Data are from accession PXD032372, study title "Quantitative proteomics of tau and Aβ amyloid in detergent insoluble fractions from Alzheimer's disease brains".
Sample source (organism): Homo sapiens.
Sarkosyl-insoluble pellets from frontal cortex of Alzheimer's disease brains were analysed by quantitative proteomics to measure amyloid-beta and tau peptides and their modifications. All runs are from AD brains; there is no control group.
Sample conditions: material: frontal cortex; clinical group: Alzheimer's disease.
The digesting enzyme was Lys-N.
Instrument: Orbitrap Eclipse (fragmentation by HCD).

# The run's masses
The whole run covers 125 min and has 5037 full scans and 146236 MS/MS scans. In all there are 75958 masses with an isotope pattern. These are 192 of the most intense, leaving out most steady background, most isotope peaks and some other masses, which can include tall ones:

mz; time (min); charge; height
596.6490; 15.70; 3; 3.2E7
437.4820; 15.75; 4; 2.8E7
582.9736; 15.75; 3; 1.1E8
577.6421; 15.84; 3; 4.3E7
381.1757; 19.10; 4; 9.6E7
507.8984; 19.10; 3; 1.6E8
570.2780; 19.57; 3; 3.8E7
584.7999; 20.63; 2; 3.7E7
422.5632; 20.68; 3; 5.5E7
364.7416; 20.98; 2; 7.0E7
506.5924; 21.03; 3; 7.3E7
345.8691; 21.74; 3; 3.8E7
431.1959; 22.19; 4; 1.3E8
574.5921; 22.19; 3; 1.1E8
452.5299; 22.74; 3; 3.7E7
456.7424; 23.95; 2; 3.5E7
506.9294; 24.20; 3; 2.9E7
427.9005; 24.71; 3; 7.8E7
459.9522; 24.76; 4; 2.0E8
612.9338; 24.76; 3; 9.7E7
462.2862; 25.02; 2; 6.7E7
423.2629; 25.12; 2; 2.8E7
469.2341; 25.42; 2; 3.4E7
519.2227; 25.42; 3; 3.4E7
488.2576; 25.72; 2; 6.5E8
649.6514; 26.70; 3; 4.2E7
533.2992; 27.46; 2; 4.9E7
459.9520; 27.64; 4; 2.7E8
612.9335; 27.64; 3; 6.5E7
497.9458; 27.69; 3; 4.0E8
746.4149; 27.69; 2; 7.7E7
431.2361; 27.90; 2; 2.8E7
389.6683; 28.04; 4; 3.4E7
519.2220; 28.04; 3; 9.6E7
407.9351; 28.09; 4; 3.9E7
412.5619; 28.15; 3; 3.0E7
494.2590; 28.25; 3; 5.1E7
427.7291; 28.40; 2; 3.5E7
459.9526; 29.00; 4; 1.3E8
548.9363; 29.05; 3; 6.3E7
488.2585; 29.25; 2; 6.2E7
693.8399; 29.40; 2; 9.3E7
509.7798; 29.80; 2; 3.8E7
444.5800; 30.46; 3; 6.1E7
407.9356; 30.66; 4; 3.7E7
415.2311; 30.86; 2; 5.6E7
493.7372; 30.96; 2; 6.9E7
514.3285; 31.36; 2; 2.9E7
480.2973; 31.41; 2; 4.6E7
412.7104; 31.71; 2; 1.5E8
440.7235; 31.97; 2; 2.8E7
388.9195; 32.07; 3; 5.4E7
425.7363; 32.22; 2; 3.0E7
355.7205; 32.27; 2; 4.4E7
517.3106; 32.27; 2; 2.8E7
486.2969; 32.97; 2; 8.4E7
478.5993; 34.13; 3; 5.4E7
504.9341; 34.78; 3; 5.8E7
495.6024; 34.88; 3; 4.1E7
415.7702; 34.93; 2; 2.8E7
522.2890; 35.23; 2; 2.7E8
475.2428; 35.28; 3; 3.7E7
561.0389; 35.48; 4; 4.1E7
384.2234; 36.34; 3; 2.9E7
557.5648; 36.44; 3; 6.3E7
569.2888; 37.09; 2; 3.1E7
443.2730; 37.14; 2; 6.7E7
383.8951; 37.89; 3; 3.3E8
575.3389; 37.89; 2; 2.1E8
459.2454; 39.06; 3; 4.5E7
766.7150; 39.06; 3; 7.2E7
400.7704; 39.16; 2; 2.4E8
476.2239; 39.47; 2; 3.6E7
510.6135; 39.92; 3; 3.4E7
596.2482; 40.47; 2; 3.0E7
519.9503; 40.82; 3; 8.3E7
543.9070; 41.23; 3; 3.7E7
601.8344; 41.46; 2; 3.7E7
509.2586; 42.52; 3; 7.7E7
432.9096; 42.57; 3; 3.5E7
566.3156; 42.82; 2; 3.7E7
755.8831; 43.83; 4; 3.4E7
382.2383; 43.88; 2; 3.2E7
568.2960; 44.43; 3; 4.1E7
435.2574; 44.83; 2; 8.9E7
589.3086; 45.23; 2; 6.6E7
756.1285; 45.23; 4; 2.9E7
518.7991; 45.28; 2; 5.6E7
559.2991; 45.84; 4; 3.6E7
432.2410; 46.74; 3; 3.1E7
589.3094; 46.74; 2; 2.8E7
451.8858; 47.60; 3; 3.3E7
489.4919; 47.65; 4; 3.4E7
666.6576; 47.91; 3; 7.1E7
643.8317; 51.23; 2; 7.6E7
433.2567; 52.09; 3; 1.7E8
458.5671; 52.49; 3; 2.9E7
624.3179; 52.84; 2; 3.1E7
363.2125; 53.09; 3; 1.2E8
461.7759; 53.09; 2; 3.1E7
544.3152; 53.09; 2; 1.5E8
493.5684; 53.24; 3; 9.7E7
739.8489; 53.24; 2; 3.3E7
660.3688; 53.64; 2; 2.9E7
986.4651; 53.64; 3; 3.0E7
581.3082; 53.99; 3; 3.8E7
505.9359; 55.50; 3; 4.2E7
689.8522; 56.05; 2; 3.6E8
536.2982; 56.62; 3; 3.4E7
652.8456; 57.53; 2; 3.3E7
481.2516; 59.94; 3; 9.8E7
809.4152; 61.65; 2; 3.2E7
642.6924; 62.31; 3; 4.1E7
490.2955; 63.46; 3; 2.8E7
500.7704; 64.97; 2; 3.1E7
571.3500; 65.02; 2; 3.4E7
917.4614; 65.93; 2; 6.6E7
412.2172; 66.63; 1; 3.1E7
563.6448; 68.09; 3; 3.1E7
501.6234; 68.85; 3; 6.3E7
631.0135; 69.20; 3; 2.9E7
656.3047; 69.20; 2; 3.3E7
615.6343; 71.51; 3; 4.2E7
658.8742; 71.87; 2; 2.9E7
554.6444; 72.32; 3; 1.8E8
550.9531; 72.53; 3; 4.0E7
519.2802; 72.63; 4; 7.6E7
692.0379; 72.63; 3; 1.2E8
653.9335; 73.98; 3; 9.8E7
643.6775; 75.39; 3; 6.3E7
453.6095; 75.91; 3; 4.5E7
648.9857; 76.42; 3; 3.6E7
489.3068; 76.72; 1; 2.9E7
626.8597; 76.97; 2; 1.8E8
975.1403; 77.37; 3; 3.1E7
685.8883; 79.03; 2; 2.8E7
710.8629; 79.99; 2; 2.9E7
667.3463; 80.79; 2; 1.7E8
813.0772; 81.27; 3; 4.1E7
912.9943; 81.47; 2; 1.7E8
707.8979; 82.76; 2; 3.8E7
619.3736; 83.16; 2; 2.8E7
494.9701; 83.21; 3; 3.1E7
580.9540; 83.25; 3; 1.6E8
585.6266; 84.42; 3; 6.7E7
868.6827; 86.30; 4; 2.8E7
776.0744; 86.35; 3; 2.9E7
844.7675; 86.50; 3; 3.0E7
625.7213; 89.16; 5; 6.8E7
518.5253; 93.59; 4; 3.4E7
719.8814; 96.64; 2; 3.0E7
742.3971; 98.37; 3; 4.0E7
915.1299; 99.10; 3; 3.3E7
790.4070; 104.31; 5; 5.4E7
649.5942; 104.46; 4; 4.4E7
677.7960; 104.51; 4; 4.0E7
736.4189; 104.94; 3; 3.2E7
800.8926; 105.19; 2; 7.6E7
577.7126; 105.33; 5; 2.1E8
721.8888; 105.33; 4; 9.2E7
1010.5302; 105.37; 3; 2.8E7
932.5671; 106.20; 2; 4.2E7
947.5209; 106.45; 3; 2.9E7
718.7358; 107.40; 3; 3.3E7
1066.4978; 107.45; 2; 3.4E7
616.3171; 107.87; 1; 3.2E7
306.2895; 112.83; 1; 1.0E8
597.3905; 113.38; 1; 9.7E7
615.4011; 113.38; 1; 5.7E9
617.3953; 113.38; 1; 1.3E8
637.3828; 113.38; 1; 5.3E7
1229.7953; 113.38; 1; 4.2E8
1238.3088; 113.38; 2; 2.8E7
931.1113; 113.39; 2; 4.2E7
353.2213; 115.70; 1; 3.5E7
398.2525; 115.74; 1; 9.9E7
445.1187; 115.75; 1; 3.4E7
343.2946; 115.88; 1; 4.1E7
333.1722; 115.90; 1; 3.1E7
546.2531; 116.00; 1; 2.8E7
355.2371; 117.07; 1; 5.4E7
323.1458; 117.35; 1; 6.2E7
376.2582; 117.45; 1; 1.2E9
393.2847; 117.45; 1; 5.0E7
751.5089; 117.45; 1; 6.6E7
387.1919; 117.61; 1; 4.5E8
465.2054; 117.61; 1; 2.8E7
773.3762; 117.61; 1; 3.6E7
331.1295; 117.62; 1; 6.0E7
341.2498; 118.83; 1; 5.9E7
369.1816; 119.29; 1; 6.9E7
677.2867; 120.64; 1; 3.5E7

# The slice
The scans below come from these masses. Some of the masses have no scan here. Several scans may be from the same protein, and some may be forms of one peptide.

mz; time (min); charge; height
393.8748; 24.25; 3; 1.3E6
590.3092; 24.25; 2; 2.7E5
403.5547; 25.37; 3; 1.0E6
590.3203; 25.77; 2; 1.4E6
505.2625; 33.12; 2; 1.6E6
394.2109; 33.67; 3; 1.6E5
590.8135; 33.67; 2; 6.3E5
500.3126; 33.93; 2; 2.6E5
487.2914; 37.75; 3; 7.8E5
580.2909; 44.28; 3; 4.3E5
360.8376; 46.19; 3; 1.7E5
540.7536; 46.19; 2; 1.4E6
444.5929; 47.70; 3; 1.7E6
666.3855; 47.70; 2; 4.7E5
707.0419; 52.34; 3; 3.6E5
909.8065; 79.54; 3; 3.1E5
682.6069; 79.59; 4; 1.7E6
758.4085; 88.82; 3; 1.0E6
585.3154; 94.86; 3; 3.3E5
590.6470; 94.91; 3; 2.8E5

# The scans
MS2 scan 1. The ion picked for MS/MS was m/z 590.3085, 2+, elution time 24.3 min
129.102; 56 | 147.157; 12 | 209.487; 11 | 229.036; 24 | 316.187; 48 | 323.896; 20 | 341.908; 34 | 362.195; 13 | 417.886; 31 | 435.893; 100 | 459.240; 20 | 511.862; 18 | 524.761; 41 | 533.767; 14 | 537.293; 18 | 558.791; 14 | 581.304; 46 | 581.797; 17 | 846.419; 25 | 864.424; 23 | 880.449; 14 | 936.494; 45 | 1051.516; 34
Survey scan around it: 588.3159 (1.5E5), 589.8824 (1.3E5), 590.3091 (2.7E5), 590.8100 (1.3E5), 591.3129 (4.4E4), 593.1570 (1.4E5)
Suggested sequence: KDHRPETPSI (confidence 99%)
From: PH and SEC7 domain-containing protein 3 (PSD3, Q9NYI0)
Fragment assignments: y3 at 316.187, b9(2+) at 524.761, b4 at 537.293, p-H2O(2+) at 581.304, p-NH3(2+) at 581.797, b7-H2O at 846.419, b7 at 864.424, y8 at 936.494, y9 at 1051.516

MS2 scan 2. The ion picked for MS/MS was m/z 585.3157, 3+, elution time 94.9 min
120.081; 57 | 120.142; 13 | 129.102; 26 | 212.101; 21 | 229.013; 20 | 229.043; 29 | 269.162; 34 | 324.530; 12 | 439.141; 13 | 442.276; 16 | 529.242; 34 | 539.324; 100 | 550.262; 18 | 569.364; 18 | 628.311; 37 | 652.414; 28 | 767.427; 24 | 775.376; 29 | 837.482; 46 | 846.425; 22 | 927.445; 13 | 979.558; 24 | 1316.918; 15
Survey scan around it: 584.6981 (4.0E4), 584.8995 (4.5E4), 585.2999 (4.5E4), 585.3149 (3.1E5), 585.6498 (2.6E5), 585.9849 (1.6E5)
Suggested sequence: KVIDLPGGGAAFVMEHL (confidence 90%)
From: Fructosamine-3-kinase (FN3K, Q9H479)
Fragment assignments: Imm-F at 120.081, PGG internal at 212.101, y2 at 269.162, y4 at 529.242, b5 at 569.364, y5 at 628.311, y6 at 775.376, b9 at 837.482, y7 at 846.425, b11 at 979.558

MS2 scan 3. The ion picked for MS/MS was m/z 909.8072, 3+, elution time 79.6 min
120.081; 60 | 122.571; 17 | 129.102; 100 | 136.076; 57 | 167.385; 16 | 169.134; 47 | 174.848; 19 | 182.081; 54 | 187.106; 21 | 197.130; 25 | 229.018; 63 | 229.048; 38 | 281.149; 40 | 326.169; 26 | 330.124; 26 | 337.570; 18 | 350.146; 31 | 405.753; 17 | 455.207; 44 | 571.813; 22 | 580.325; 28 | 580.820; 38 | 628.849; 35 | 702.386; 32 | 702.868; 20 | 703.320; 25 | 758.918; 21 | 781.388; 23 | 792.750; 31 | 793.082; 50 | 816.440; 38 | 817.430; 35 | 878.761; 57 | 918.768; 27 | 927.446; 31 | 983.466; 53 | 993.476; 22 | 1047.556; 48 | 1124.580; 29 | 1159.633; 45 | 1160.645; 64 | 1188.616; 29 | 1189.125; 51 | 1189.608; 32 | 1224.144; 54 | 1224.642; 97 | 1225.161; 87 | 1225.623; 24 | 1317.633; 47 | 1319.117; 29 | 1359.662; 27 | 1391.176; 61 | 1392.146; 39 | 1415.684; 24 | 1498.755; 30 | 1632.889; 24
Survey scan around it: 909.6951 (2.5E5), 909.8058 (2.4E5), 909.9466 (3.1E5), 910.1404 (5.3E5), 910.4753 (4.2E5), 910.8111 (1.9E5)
Suggested sequence: KTISRIGSTTNPFLDIPHDPNAAVY (confidence 90%)
From: PH and SEC7 domain-containing protein 3 (PSD3, Q9NYI0)
Fragment assignments: Imm-F at 120.081, Imm-Y at 136.076, y1 at 182.081, y2 at 281.149, DIP internal at 326.169, PHD internal at 350.146, b11-NH3(2+) at 571.813, b11(2+) at 580.325, b12(2+) at 628.849, b13(2+) at 702.386, b14(2+) at 758.918, b15(2+) at 816.440, y9 at 983.466, b19(2+) at 1047.556, b11 at 1159.633, b11 iso1 at 1160.645, b22(2+) at 1188.616, b22(2+) iso1 at 1189.125, b23(2+) at 1224.144, b23(2+) iso1 at 1224.642

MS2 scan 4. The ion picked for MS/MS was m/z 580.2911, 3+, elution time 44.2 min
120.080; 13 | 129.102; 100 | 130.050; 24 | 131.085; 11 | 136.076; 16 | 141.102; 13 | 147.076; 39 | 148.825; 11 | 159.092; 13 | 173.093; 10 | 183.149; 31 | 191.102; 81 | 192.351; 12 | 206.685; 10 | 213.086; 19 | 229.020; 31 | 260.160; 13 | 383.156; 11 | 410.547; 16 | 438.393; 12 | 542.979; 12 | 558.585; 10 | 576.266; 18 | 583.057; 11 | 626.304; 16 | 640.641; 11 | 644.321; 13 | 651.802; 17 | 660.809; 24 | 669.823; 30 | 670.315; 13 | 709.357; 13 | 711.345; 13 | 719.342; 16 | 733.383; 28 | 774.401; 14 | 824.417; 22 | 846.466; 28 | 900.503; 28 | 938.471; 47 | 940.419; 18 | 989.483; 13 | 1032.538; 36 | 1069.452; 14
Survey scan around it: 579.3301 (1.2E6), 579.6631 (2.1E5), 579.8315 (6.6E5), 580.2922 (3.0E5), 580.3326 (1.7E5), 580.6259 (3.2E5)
Suggested sequence: KSHSSPSLNPDTSPITA (confidence 90%)
From: PH and SEC7 domain-containing protein 3 (PSD3, Q9NYI0)
Fragment assignments: y2-H2O at 173.093, y2 at 191.102, b12(2+) at 626.304, b13-H2O(2+) at 660.809, b13(2+) at 669.823, b7 at 711.345, b8 at 824.417, b9 at 938.471

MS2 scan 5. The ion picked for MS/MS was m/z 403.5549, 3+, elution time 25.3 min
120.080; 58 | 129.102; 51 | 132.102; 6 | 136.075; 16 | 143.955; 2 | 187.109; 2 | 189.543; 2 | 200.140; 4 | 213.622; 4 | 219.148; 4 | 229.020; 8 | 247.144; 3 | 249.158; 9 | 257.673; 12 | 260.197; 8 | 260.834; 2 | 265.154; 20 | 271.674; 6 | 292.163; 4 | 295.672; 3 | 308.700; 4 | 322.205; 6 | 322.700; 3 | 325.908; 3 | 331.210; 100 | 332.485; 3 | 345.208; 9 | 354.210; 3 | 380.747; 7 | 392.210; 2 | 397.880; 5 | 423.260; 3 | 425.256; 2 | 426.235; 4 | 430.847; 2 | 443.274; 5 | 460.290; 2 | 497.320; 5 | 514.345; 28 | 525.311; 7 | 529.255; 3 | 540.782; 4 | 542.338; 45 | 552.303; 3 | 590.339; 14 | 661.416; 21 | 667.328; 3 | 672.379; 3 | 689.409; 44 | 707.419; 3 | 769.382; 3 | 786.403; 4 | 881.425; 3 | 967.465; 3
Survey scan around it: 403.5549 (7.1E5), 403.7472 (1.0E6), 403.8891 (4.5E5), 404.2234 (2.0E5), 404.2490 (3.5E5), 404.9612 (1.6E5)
Suggested sequence: KAKDVDEYKL (confidence 99%)
From: PH and SEC7 domain-containing protein 3 (PSD3, Q9NYI0)
Fragment assignments: y1 at 132.102, Imm-Y at 136.075, b2 at 200.140, b4-NH3(2+) at 213.622, y2 at 260.197, p-NH3(3+) at 397.880, y3 at 423.260, b4-NH3 at 426.235, y9(2+) at 540.782, y4 at 552.303, y5 at 667.328, b7 at 786.403, y7 at 881.425

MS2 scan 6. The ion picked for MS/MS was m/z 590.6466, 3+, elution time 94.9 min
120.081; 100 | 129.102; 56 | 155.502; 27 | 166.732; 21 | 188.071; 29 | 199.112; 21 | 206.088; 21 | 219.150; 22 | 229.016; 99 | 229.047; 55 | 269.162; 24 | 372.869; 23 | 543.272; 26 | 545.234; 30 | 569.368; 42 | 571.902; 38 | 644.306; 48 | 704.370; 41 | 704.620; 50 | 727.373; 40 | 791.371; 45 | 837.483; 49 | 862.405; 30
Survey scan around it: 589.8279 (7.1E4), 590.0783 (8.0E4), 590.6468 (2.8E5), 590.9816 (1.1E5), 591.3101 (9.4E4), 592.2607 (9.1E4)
Relative to scan 2, the neutral mass is about 15.99 Da heavier. Shared peaks include scan 2's b5, b9 and y2. Moved by the same mass: that scan's y4 to 545.234, y5 to 644.306, y6 to 791.371, y7 to 862.405.
Suggested sequence: KVIDLPGGGAAFVM(ox)EHL (confidence 90%)
From: Fructosamine-3-kinase (FN3K, Q9H479)
Fragment assignments: Imm-F at 120.081, y2 at 269.162, y4 at 545.234, b5 at 569.368, y5 at 644.306, y6-CH4SO at 727.373, y6 at 791.371, b9 at 837.483, y7 at 862.405

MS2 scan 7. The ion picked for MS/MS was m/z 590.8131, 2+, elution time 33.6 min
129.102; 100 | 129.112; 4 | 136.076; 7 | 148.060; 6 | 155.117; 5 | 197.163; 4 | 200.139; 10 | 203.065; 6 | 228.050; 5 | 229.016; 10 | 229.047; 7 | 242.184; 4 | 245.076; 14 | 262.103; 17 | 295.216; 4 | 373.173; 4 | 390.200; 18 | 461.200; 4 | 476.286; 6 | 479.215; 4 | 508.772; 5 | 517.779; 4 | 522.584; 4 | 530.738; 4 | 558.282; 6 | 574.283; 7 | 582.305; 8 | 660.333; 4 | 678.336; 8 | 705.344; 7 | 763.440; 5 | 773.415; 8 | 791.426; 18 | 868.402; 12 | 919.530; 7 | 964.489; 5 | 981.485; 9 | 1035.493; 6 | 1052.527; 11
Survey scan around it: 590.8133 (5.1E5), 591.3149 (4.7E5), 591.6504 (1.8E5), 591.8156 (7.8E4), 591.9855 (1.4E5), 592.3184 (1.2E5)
Suggested sequence: KALYN(deam)SIKNE (confidence 95%)
From: PH and SEC7 domain-containing protein 3 (PSD3, Q9NYI0)
Fragment assignments: Imm-Y at 136.076, y1 at 148.060, b2 at 200.139, N(deam)S internal at 203.065, IK internal at 242.184, y2-NH3 at 245.076, y2 at 262.103, b3-H2O at 295.216, y3-NH3 at 373.173, y3 at 390.200, b4 at 476.286, LYN(deam)S internal at 479.215, b9-NH3(2+) at 508.772, b5-NH3 at 574.283, p-NH3(2+) at 582.305, b6-H2O at 660.333, b6 at 678.336, y6 at 705.344, b7-H2O at 773.415, b7 at 791.426, y7 at 868.402, b8 at 919.530, y8 at 981.485, y9-NH3 at 1035.493, y9 at 1052.527

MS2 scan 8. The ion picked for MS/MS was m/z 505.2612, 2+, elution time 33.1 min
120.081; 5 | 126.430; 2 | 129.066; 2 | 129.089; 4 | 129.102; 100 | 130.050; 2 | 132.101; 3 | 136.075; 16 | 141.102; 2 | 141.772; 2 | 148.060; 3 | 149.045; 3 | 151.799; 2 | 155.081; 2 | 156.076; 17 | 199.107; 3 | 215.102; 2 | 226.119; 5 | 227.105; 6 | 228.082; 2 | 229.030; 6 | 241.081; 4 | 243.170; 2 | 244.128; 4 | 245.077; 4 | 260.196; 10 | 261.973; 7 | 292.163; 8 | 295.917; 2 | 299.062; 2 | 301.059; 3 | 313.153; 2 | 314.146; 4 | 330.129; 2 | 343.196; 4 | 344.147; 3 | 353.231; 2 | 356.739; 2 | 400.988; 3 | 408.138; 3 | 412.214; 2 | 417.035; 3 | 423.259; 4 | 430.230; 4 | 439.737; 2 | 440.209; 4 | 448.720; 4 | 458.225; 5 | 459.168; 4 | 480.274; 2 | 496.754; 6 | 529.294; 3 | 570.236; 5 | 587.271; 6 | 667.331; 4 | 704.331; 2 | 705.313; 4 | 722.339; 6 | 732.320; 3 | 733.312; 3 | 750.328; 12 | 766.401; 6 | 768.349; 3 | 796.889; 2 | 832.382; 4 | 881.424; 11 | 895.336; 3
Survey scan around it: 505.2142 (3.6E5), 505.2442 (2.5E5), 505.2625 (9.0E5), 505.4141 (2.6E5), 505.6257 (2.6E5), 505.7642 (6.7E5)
Relative to scan 5, the neutral mass is about 199.14 Da lighter. Recurring here: scan 5's y1, y2, y3, y5 and y7. Moved by the same mass: scan 5's b7 to 587.271 (b5 here).
Suggested sequence: KDVDEYKL (confidence 99%)
From: PH and SEC7 domain-containing protein 3 (PSD3, Q9NYI0)
Fragment assignments: y1 at 132.101, Imm-Y at 136.075, b2-H2O at 226.119, b2-NH3 at 227.105, y2-NH3 at 243.170, b2 at 244.128, y2 at 260.196, DVD internal at 330.129, b3 at 343.196, VDE internal at 344.147, DEY internal at 408.138, y3 at 423.259, a4 at 430.230, b4-H2O at 440.209, b4 at 458.225, DVDE internal at 459.168, p-NH3(2+) at 496.754, b5-NH3 at 570.236, b5 at 587.271, y5 at 667.331, a6 at 722.339, b6-H2O at 732.320, b6-NH3 at 733.312, b6 at 750.328, y6 at 766.401, y7 at 881.424

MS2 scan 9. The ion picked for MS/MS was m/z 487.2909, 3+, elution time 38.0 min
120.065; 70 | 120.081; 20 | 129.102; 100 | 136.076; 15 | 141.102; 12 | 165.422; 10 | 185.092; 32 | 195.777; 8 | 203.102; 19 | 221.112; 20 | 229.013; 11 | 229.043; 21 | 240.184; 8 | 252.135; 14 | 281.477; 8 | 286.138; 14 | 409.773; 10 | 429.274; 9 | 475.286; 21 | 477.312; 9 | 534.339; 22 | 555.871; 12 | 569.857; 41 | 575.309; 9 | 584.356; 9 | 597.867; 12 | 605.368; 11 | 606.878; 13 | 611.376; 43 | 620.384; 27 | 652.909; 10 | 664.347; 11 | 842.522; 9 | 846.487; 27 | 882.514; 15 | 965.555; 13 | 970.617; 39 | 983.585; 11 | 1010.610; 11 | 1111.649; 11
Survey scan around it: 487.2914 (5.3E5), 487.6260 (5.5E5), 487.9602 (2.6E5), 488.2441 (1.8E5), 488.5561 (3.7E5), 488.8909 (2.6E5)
Suggested sequence: KKFSRPLLPATTT (confidence 99%)
From: PH and SEC7 domain-containing protein 3 (PSD3, Q9NYI0)
Fragment assignments: y1 at 120.065, Imm-F at 120.081, b2(2+) at 129.102, y2-H2O at 203.102, y2 at 221.112, b7(2+) at 429.274, b9(2+) at 534.339, b10(2+) at 569.857, b11-H2O(2+) at 611.376, b11(2+) at 620.384, b8 at 970.617

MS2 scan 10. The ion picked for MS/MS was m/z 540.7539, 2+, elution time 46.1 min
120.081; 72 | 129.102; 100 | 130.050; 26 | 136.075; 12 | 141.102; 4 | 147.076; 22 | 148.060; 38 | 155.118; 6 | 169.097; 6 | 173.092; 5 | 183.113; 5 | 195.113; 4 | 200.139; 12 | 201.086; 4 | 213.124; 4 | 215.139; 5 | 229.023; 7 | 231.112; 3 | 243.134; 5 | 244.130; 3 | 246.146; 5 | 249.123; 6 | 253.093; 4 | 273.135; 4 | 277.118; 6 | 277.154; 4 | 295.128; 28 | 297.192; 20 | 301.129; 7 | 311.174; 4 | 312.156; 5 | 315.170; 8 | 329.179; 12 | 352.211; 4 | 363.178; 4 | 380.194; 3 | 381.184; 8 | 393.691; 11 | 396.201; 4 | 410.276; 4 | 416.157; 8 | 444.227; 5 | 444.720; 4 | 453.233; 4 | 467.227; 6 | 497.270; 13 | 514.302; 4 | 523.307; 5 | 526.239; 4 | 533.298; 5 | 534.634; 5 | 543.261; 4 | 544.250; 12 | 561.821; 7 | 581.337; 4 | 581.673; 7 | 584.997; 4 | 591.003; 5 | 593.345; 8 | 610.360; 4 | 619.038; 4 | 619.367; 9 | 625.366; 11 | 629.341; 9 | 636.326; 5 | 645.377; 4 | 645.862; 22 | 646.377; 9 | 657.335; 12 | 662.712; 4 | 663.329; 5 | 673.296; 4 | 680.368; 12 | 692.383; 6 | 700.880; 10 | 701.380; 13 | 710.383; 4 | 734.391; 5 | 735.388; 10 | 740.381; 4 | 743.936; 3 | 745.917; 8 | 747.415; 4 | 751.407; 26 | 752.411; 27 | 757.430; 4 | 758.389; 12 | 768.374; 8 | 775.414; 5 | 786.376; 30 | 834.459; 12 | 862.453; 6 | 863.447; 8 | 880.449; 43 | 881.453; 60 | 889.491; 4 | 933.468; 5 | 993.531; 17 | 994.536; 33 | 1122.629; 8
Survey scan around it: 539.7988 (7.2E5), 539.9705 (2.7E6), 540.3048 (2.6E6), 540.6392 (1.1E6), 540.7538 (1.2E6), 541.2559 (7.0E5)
Suggested sequence: KDHYLEFE (confidence 95%)
From: PH and SEC7 domain-containing protein 3 (PSD3, Q9NYI0)
Fragment assignments: Imm-F at 120.081, y1-H2O at 130.050, Imm-Y at 136.075, y1 at 148.060, b2 at 244.130, y2-H2O at 277.118, y2 at 295.128, b3-H2O at 363.178, b3 at 381.184, b6(2+) at 393.691, DHY internal at 416.157, b7(2+) at 467.227, b4-H2O at 526.239, b4 at 544.250, a5 at 629.341, b5 at 657.335, b6-H2O at 768.374, b6 at 786.376
Likely also present: KAEPAKIEAFRASLS [z=3] - b2 at 200.139, b3 at 329.179, b5 at 497.270, b6 at 625.366, y6 at 680.368, y7 at 751.407, y8 at 880.449, y9 at 993.531

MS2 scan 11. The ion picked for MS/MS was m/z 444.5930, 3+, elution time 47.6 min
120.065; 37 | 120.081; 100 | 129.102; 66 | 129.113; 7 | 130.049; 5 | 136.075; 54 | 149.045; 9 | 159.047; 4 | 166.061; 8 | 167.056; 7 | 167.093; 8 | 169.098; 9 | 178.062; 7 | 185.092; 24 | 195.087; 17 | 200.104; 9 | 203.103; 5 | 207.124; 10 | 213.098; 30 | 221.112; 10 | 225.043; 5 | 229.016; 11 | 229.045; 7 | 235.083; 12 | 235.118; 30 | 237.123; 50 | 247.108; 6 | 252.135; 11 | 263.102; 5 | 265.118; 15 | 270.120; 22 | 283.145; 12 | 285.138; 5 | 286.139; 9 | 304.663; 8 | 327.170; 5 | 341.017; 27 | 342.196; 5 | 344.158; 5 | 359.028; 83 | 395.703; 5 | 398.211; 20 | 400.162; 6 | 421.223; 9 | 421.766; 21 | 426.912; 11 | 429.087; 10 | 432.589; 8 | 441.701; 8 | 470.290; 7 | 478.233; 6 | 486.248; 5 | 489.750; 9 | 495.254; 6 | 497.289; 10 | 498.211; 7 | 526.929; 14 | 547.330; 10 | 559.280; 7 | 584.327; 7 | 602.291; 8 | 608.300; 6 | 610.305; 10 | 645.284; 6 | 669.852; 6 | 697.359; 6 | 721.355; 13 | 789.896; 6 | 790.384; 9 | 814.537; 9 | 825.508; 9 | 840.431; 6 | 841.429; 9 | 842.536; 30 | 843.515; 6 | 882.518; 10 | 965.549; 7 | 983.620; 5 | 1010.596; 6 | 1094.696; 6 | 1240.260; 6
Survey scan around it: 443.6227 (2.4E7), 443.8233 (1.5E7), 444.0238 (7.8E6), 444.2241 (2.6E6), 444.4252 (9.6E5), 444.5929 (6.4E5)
Relative to scan 9, this peptide measures about 128.09 Da lighter. Recurring here: scan 9's y1 and y2. Shifted by that mass, divided by the ion's charge: scan 9's b9(2+) to 470.290 (b8(2+) here).
Suggested sequence: KFSRPLLPATTT (confidence 90%)
From: PH and SEC7 domain-containing protein 3 (PSD3, Q9NYI0)
Fragment assignments: y1 at 120.065, Imm-F at 120.081, Imm-R at 129.113, y2-H2O at 203.103, y2 at 221.112, b7(2+) at 421.766, b8(2+) at 470.290, b9-NH3(2+) at 497.289, b10-H2O(2+) at 547.330, b7-NH3 at 825.508

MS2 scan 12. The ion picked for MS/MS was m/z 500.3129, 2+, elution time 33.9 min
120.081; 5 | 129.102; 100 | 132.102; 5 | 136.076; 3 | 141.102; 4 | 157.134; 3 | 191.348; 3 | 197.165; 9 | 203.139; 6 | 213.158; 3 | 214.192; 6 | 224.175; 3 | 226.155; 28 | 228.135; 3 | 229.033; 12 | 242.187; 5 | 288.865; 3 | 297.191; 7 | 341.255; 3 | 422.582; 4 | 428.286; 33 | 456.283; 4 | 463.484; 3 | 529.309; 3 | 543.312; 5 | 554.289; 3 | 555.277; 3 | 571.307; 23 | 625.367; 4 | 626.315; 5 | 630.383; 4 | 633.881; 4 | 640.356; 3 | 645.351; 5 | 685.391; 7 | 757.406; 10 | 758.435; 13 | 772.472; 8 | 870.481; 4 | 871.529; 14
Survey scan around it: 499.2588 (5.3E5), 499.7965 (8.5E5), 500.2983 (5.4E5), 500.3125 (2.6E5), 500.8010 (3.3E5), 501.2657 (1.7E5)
Suggested sequence: KIQEAVKAL (confidence 90%) or KLLRLEDL (confidence 10%)
Different peptides fit this precursor.
From: DNA-directed RNA polymerase I subunit RPA1 (POLR1A, O95602)
Fragment assignments (top candidate): y1 at 132.102, y2 at 203.139, a2 at 214.192, b2-H2O at 224.175, b2 at 242.187, y6 at 630.383, y7 at 758.435, y8 at 871.529

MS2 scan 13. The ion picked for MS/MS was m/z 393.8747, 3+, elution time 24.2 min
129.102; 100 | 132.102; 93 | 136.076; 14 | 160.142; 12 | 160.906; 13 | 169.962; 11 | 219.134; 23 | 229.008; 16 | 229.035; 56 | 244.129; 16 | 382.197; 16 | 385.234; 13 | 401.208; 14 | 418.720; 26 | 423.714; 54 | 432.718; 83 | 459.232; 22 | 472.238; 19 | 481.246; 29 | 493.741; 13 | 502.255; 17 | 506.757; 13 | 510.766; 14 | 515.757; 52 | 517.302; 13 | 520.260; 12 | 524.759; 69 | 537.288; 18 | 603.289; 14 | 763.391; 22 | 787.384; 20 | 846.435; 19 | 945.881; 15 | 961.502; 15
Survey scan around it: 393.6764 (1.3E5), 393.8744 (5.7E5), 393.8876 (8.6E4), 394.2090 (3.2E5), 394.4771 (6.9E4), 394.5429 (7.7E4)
Suggested sequence: KDHRPETPSI (confidence 99%)
From: PH and SEC7 domain-containing protein 3 (PSD3, Q9NYI0)
Fragment assignments: y1 at 132.102, y2 at 219.134, b2 at 244.129, b6(2+) at 382.197, b7-H2O(2+) at 423.714, b7(2+) at 432.718, b8-H2O(2+) at 472.238, b8(2+) at 481.246, b9-H2O(2+) at 515.757, b4-NH3 at 520.260, b9(2+) at 524.759, b4 at 537.288, b6 at 763.391, b7-H2O at 846.435, b8 at 961.502

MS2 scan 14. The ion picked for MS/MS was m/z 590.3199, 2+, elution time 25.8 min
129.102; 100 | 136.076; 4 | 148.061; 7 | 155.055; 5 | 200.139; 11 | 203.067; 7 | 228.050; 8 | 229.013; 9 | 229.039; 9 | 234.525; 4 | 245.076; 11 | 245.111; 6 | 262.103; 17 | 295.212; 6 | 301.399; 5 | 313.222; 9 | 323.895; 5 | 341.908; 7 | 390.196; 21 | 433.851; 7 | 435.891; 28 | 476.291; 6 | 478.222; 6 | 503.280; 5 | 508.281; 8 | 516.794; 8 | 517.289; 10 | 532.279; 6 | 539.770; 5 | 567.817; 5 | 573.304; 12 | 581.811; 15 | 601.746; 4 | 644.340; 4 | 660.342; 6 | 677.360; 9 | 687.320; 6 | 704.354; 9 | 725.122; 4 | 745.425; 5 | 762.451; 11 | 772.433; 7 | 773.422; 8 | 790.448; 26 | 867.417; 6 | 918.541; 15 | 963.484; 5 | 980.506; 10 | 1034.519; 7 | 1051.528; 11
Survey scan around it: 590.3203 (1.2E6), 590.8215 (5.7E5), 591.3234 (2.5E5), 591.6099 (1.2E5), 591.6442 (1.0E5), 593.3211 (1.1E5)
Compared with scan 7, the neutral mass is about 0.99 Da lighter. Recurring here: scan 7's b2, b4, y1, y2 and y3. Shifted by that mass: that scan's b6 to 677.360, b7 to 790.448, b8 to 918.541, y6 to 704.354, y7 to 867.417.
Suggested sequence: KALYNSIKNE (confidence 99%)
From: PH and SEC7 domain-containing protein 3 (PSD3, Q9NYI0)
Fragment assignments: Imm-Y at 136.076, y1 at 148.061, b2 at 200.139, y2-NH3 at 245.076, y2 at 262.103, b3-H2O at 295.212, b3 at 313.222, y3 at 390.196, b4 at 476.291, y4 at 503.280, b9-NH3(2+) at 508.281, b9(2+) at 516.794, b5-NH3 at 573.304, p-NH3(2+) at 581.811, b6-NH3 at 660.342, b6 at 677.360, y6-NH3 at 687.320, y6 at 704.354, a7 at 762.451, b7-H2O at 772.433, b7-NH3 at 773.422, b7 at 790.448, y7 at 867.417, b8 at 918.541, y8-NH3 at 963.484, y8 at 980.506, y9-NH3 at 1034.519, y9 at 1051.528

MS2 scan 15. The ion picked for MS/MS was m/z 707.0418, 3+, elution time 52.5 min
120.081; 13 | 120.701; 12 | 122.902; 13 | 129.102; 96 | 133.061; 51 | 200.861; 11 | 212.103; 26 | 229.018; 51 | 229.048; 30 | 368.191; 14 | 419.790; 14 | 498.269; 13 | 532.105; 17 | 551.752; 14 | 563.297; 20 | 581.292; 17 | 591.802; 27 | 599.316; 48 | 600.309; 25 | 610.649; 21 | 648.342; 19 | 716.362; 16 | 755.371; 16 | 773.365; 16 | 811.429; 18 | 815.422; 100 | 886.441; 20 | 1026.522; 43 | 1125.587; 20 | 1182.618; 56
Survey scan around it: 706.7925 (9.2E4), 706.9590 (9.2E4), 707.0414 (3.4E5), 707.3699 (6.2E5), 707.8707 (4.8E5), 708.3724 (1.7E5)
Suggested sequence: KALSEEDLKNAVSVHHALAS (confidence 60%) or other (confidence 40%)
From: PH and SEC7 domain-containing protein 3 (PSD3, Q9NYI0), if the peptide is right
Fragment assignments: y5 at 498.269, b11-NH3(2+) at 591.802, b11(2+) at 600.309, b7-H2O at 755.371, b7 at 773.365, b15(2+) at 811.429, b8 at 886.441, b11-NH3 at 1182.618

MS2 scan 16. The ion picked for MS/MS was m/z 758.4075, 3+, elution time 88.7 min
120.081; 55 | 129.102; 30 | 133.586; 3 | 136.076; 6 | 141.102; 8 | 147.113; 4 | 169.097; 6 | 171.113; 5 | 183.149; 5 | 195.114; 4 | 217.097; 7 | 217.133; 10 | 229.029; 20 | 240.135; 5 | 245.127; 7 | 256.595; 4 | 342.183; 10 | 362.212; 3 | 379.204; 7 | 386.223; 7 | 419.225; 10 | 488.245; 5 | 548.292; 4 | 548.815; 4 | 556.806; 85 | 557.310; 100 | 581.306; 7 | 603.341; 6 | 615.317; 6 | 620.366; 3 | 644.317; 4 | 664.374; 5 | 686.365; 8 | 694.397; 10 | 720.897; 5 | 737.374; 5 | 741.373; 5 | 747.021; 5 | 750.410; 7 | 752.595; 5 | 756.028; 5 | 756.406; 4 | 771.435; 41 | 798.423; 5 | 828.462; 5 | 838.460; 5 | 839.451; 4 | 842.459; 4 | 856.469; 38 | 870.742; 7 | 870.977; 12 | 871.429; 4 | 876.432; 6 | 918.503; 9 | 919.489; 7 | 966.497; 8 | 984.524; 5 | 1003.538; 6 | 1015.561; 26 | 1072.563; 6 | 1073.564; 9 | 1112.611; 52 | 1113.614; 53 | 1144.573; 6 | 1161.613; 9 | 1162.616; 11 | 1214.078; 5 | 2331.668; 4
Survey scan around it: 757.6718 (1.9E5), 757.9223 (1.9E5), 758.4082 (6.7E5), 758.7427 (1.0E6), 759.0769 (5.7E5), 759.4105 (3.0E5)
Suggested sequence: KINC(cam)VAAVFSAPPFPAAIGSQK (confidence 99%)
From: PH and SEC7 domain-containing protein 3 (PSD3, Q9NYI0)
Fragment assignments: Imm-F at 120.081, y1-H2O at 129.102, AP-CO internal at 141.102, y1 at 147.113, AP internal at 169.097, VA internal at 171.113, PP internal at 195.114, PF-CO internal at 217.133, PAA internal at 240.135, PF internal at 245.127, PPF internal at 342.183, b7(2+) at 379.204, y8(2+) at 386.223, y4 at 419.225, y11-NH3(2+) at 548.292, y11(2+) at 556.806, y11(2+) iso1 at 557.310, b11(2+) at 581.306, y6 at 603.341, b6 at 686.365, y8 at 771.435, b8-H2O at 838.460, b8-NH3 at 839.451, b8 at 856.469, y18-NH3(2+) at 870.977, y9 at 918.503, b18-NH3(2+) at 919.489, b9 at 1003.538, y10 at 1015.561, b10-H2O at 1072.563, y11 at 1112.611, y11 iso1 at 1113.614, b11-NH3 at 1144.573, b11 at 1161.613, b11 iso1 at 1162.616

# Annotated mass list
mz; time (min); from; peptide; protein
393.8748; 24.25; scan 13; KDHRPETPSI; PSD3
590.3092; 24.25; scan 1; KDHRPETPSI; PSD3
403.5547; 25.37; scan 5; KAKDVDEYKL; PSD3
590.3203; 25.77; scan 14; KALYNSIKNE; PSD3
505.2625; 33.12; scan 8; KDVDEYKL; PSD3
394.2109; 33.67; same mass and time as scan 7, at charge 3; KALYN(deam)SIKNE; PSD3
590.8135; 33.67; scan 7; KALYN(deam)SIKNE; PSD3
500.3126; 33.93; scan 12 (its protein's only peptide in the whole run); KIQEAVKAL; POLR1A (rests on one peptide)
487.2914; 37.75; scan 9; KKFSRPLLPATTT; PSD3
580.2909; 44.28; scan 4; KSHSSPSLNPDTSPITA; PSD3
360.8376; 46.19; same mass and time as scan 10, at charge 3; KDHYLEFE; PSD3
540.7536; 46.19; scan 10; KDHYLEFE; PSD3
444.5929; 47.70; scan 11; KFSRPLLPATTT; PSD3
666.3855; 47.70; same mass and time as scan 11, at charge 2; KFSRPLLPATTT; PSD3
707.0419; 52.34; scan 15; KALSEEDLKNAVSVHHALAS (uncertain); PSD3, if the peptide is right
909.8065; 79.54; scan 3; KTISRIGSTTNPFLDIPHDPNAAVY; PSD3
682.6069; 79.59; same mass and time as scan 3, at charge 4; KTISRIGSTTNPFLDIPHDPNAAVY; PSD3
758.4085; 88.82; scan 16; KINC(cam)VAAVFSAPPFPAAIGSQK; PSD3
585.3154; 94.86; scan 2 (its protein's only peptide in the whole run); KVIDLPGGGAAFVMEHL; FN3K (rests on one peptide)
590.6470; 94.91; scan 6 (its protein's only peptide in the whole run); KVIDLPGGGAAFVM(ox)EHL; FN3K (rests on one peptide)

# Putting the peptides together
- Scans 1, 3, 4, 5, 7, 8, 9, 10, 11, 13, 14 and 16: 10 peptides of PH and SEC7 domain-containing protein 3 (PSD3, Q9NYI0). These scans cover residues 725-734, 763-787, 892-925, 960-977, 1008-1024 and 1034-1043 of its 1048 residues. Scan 15 may belong here too.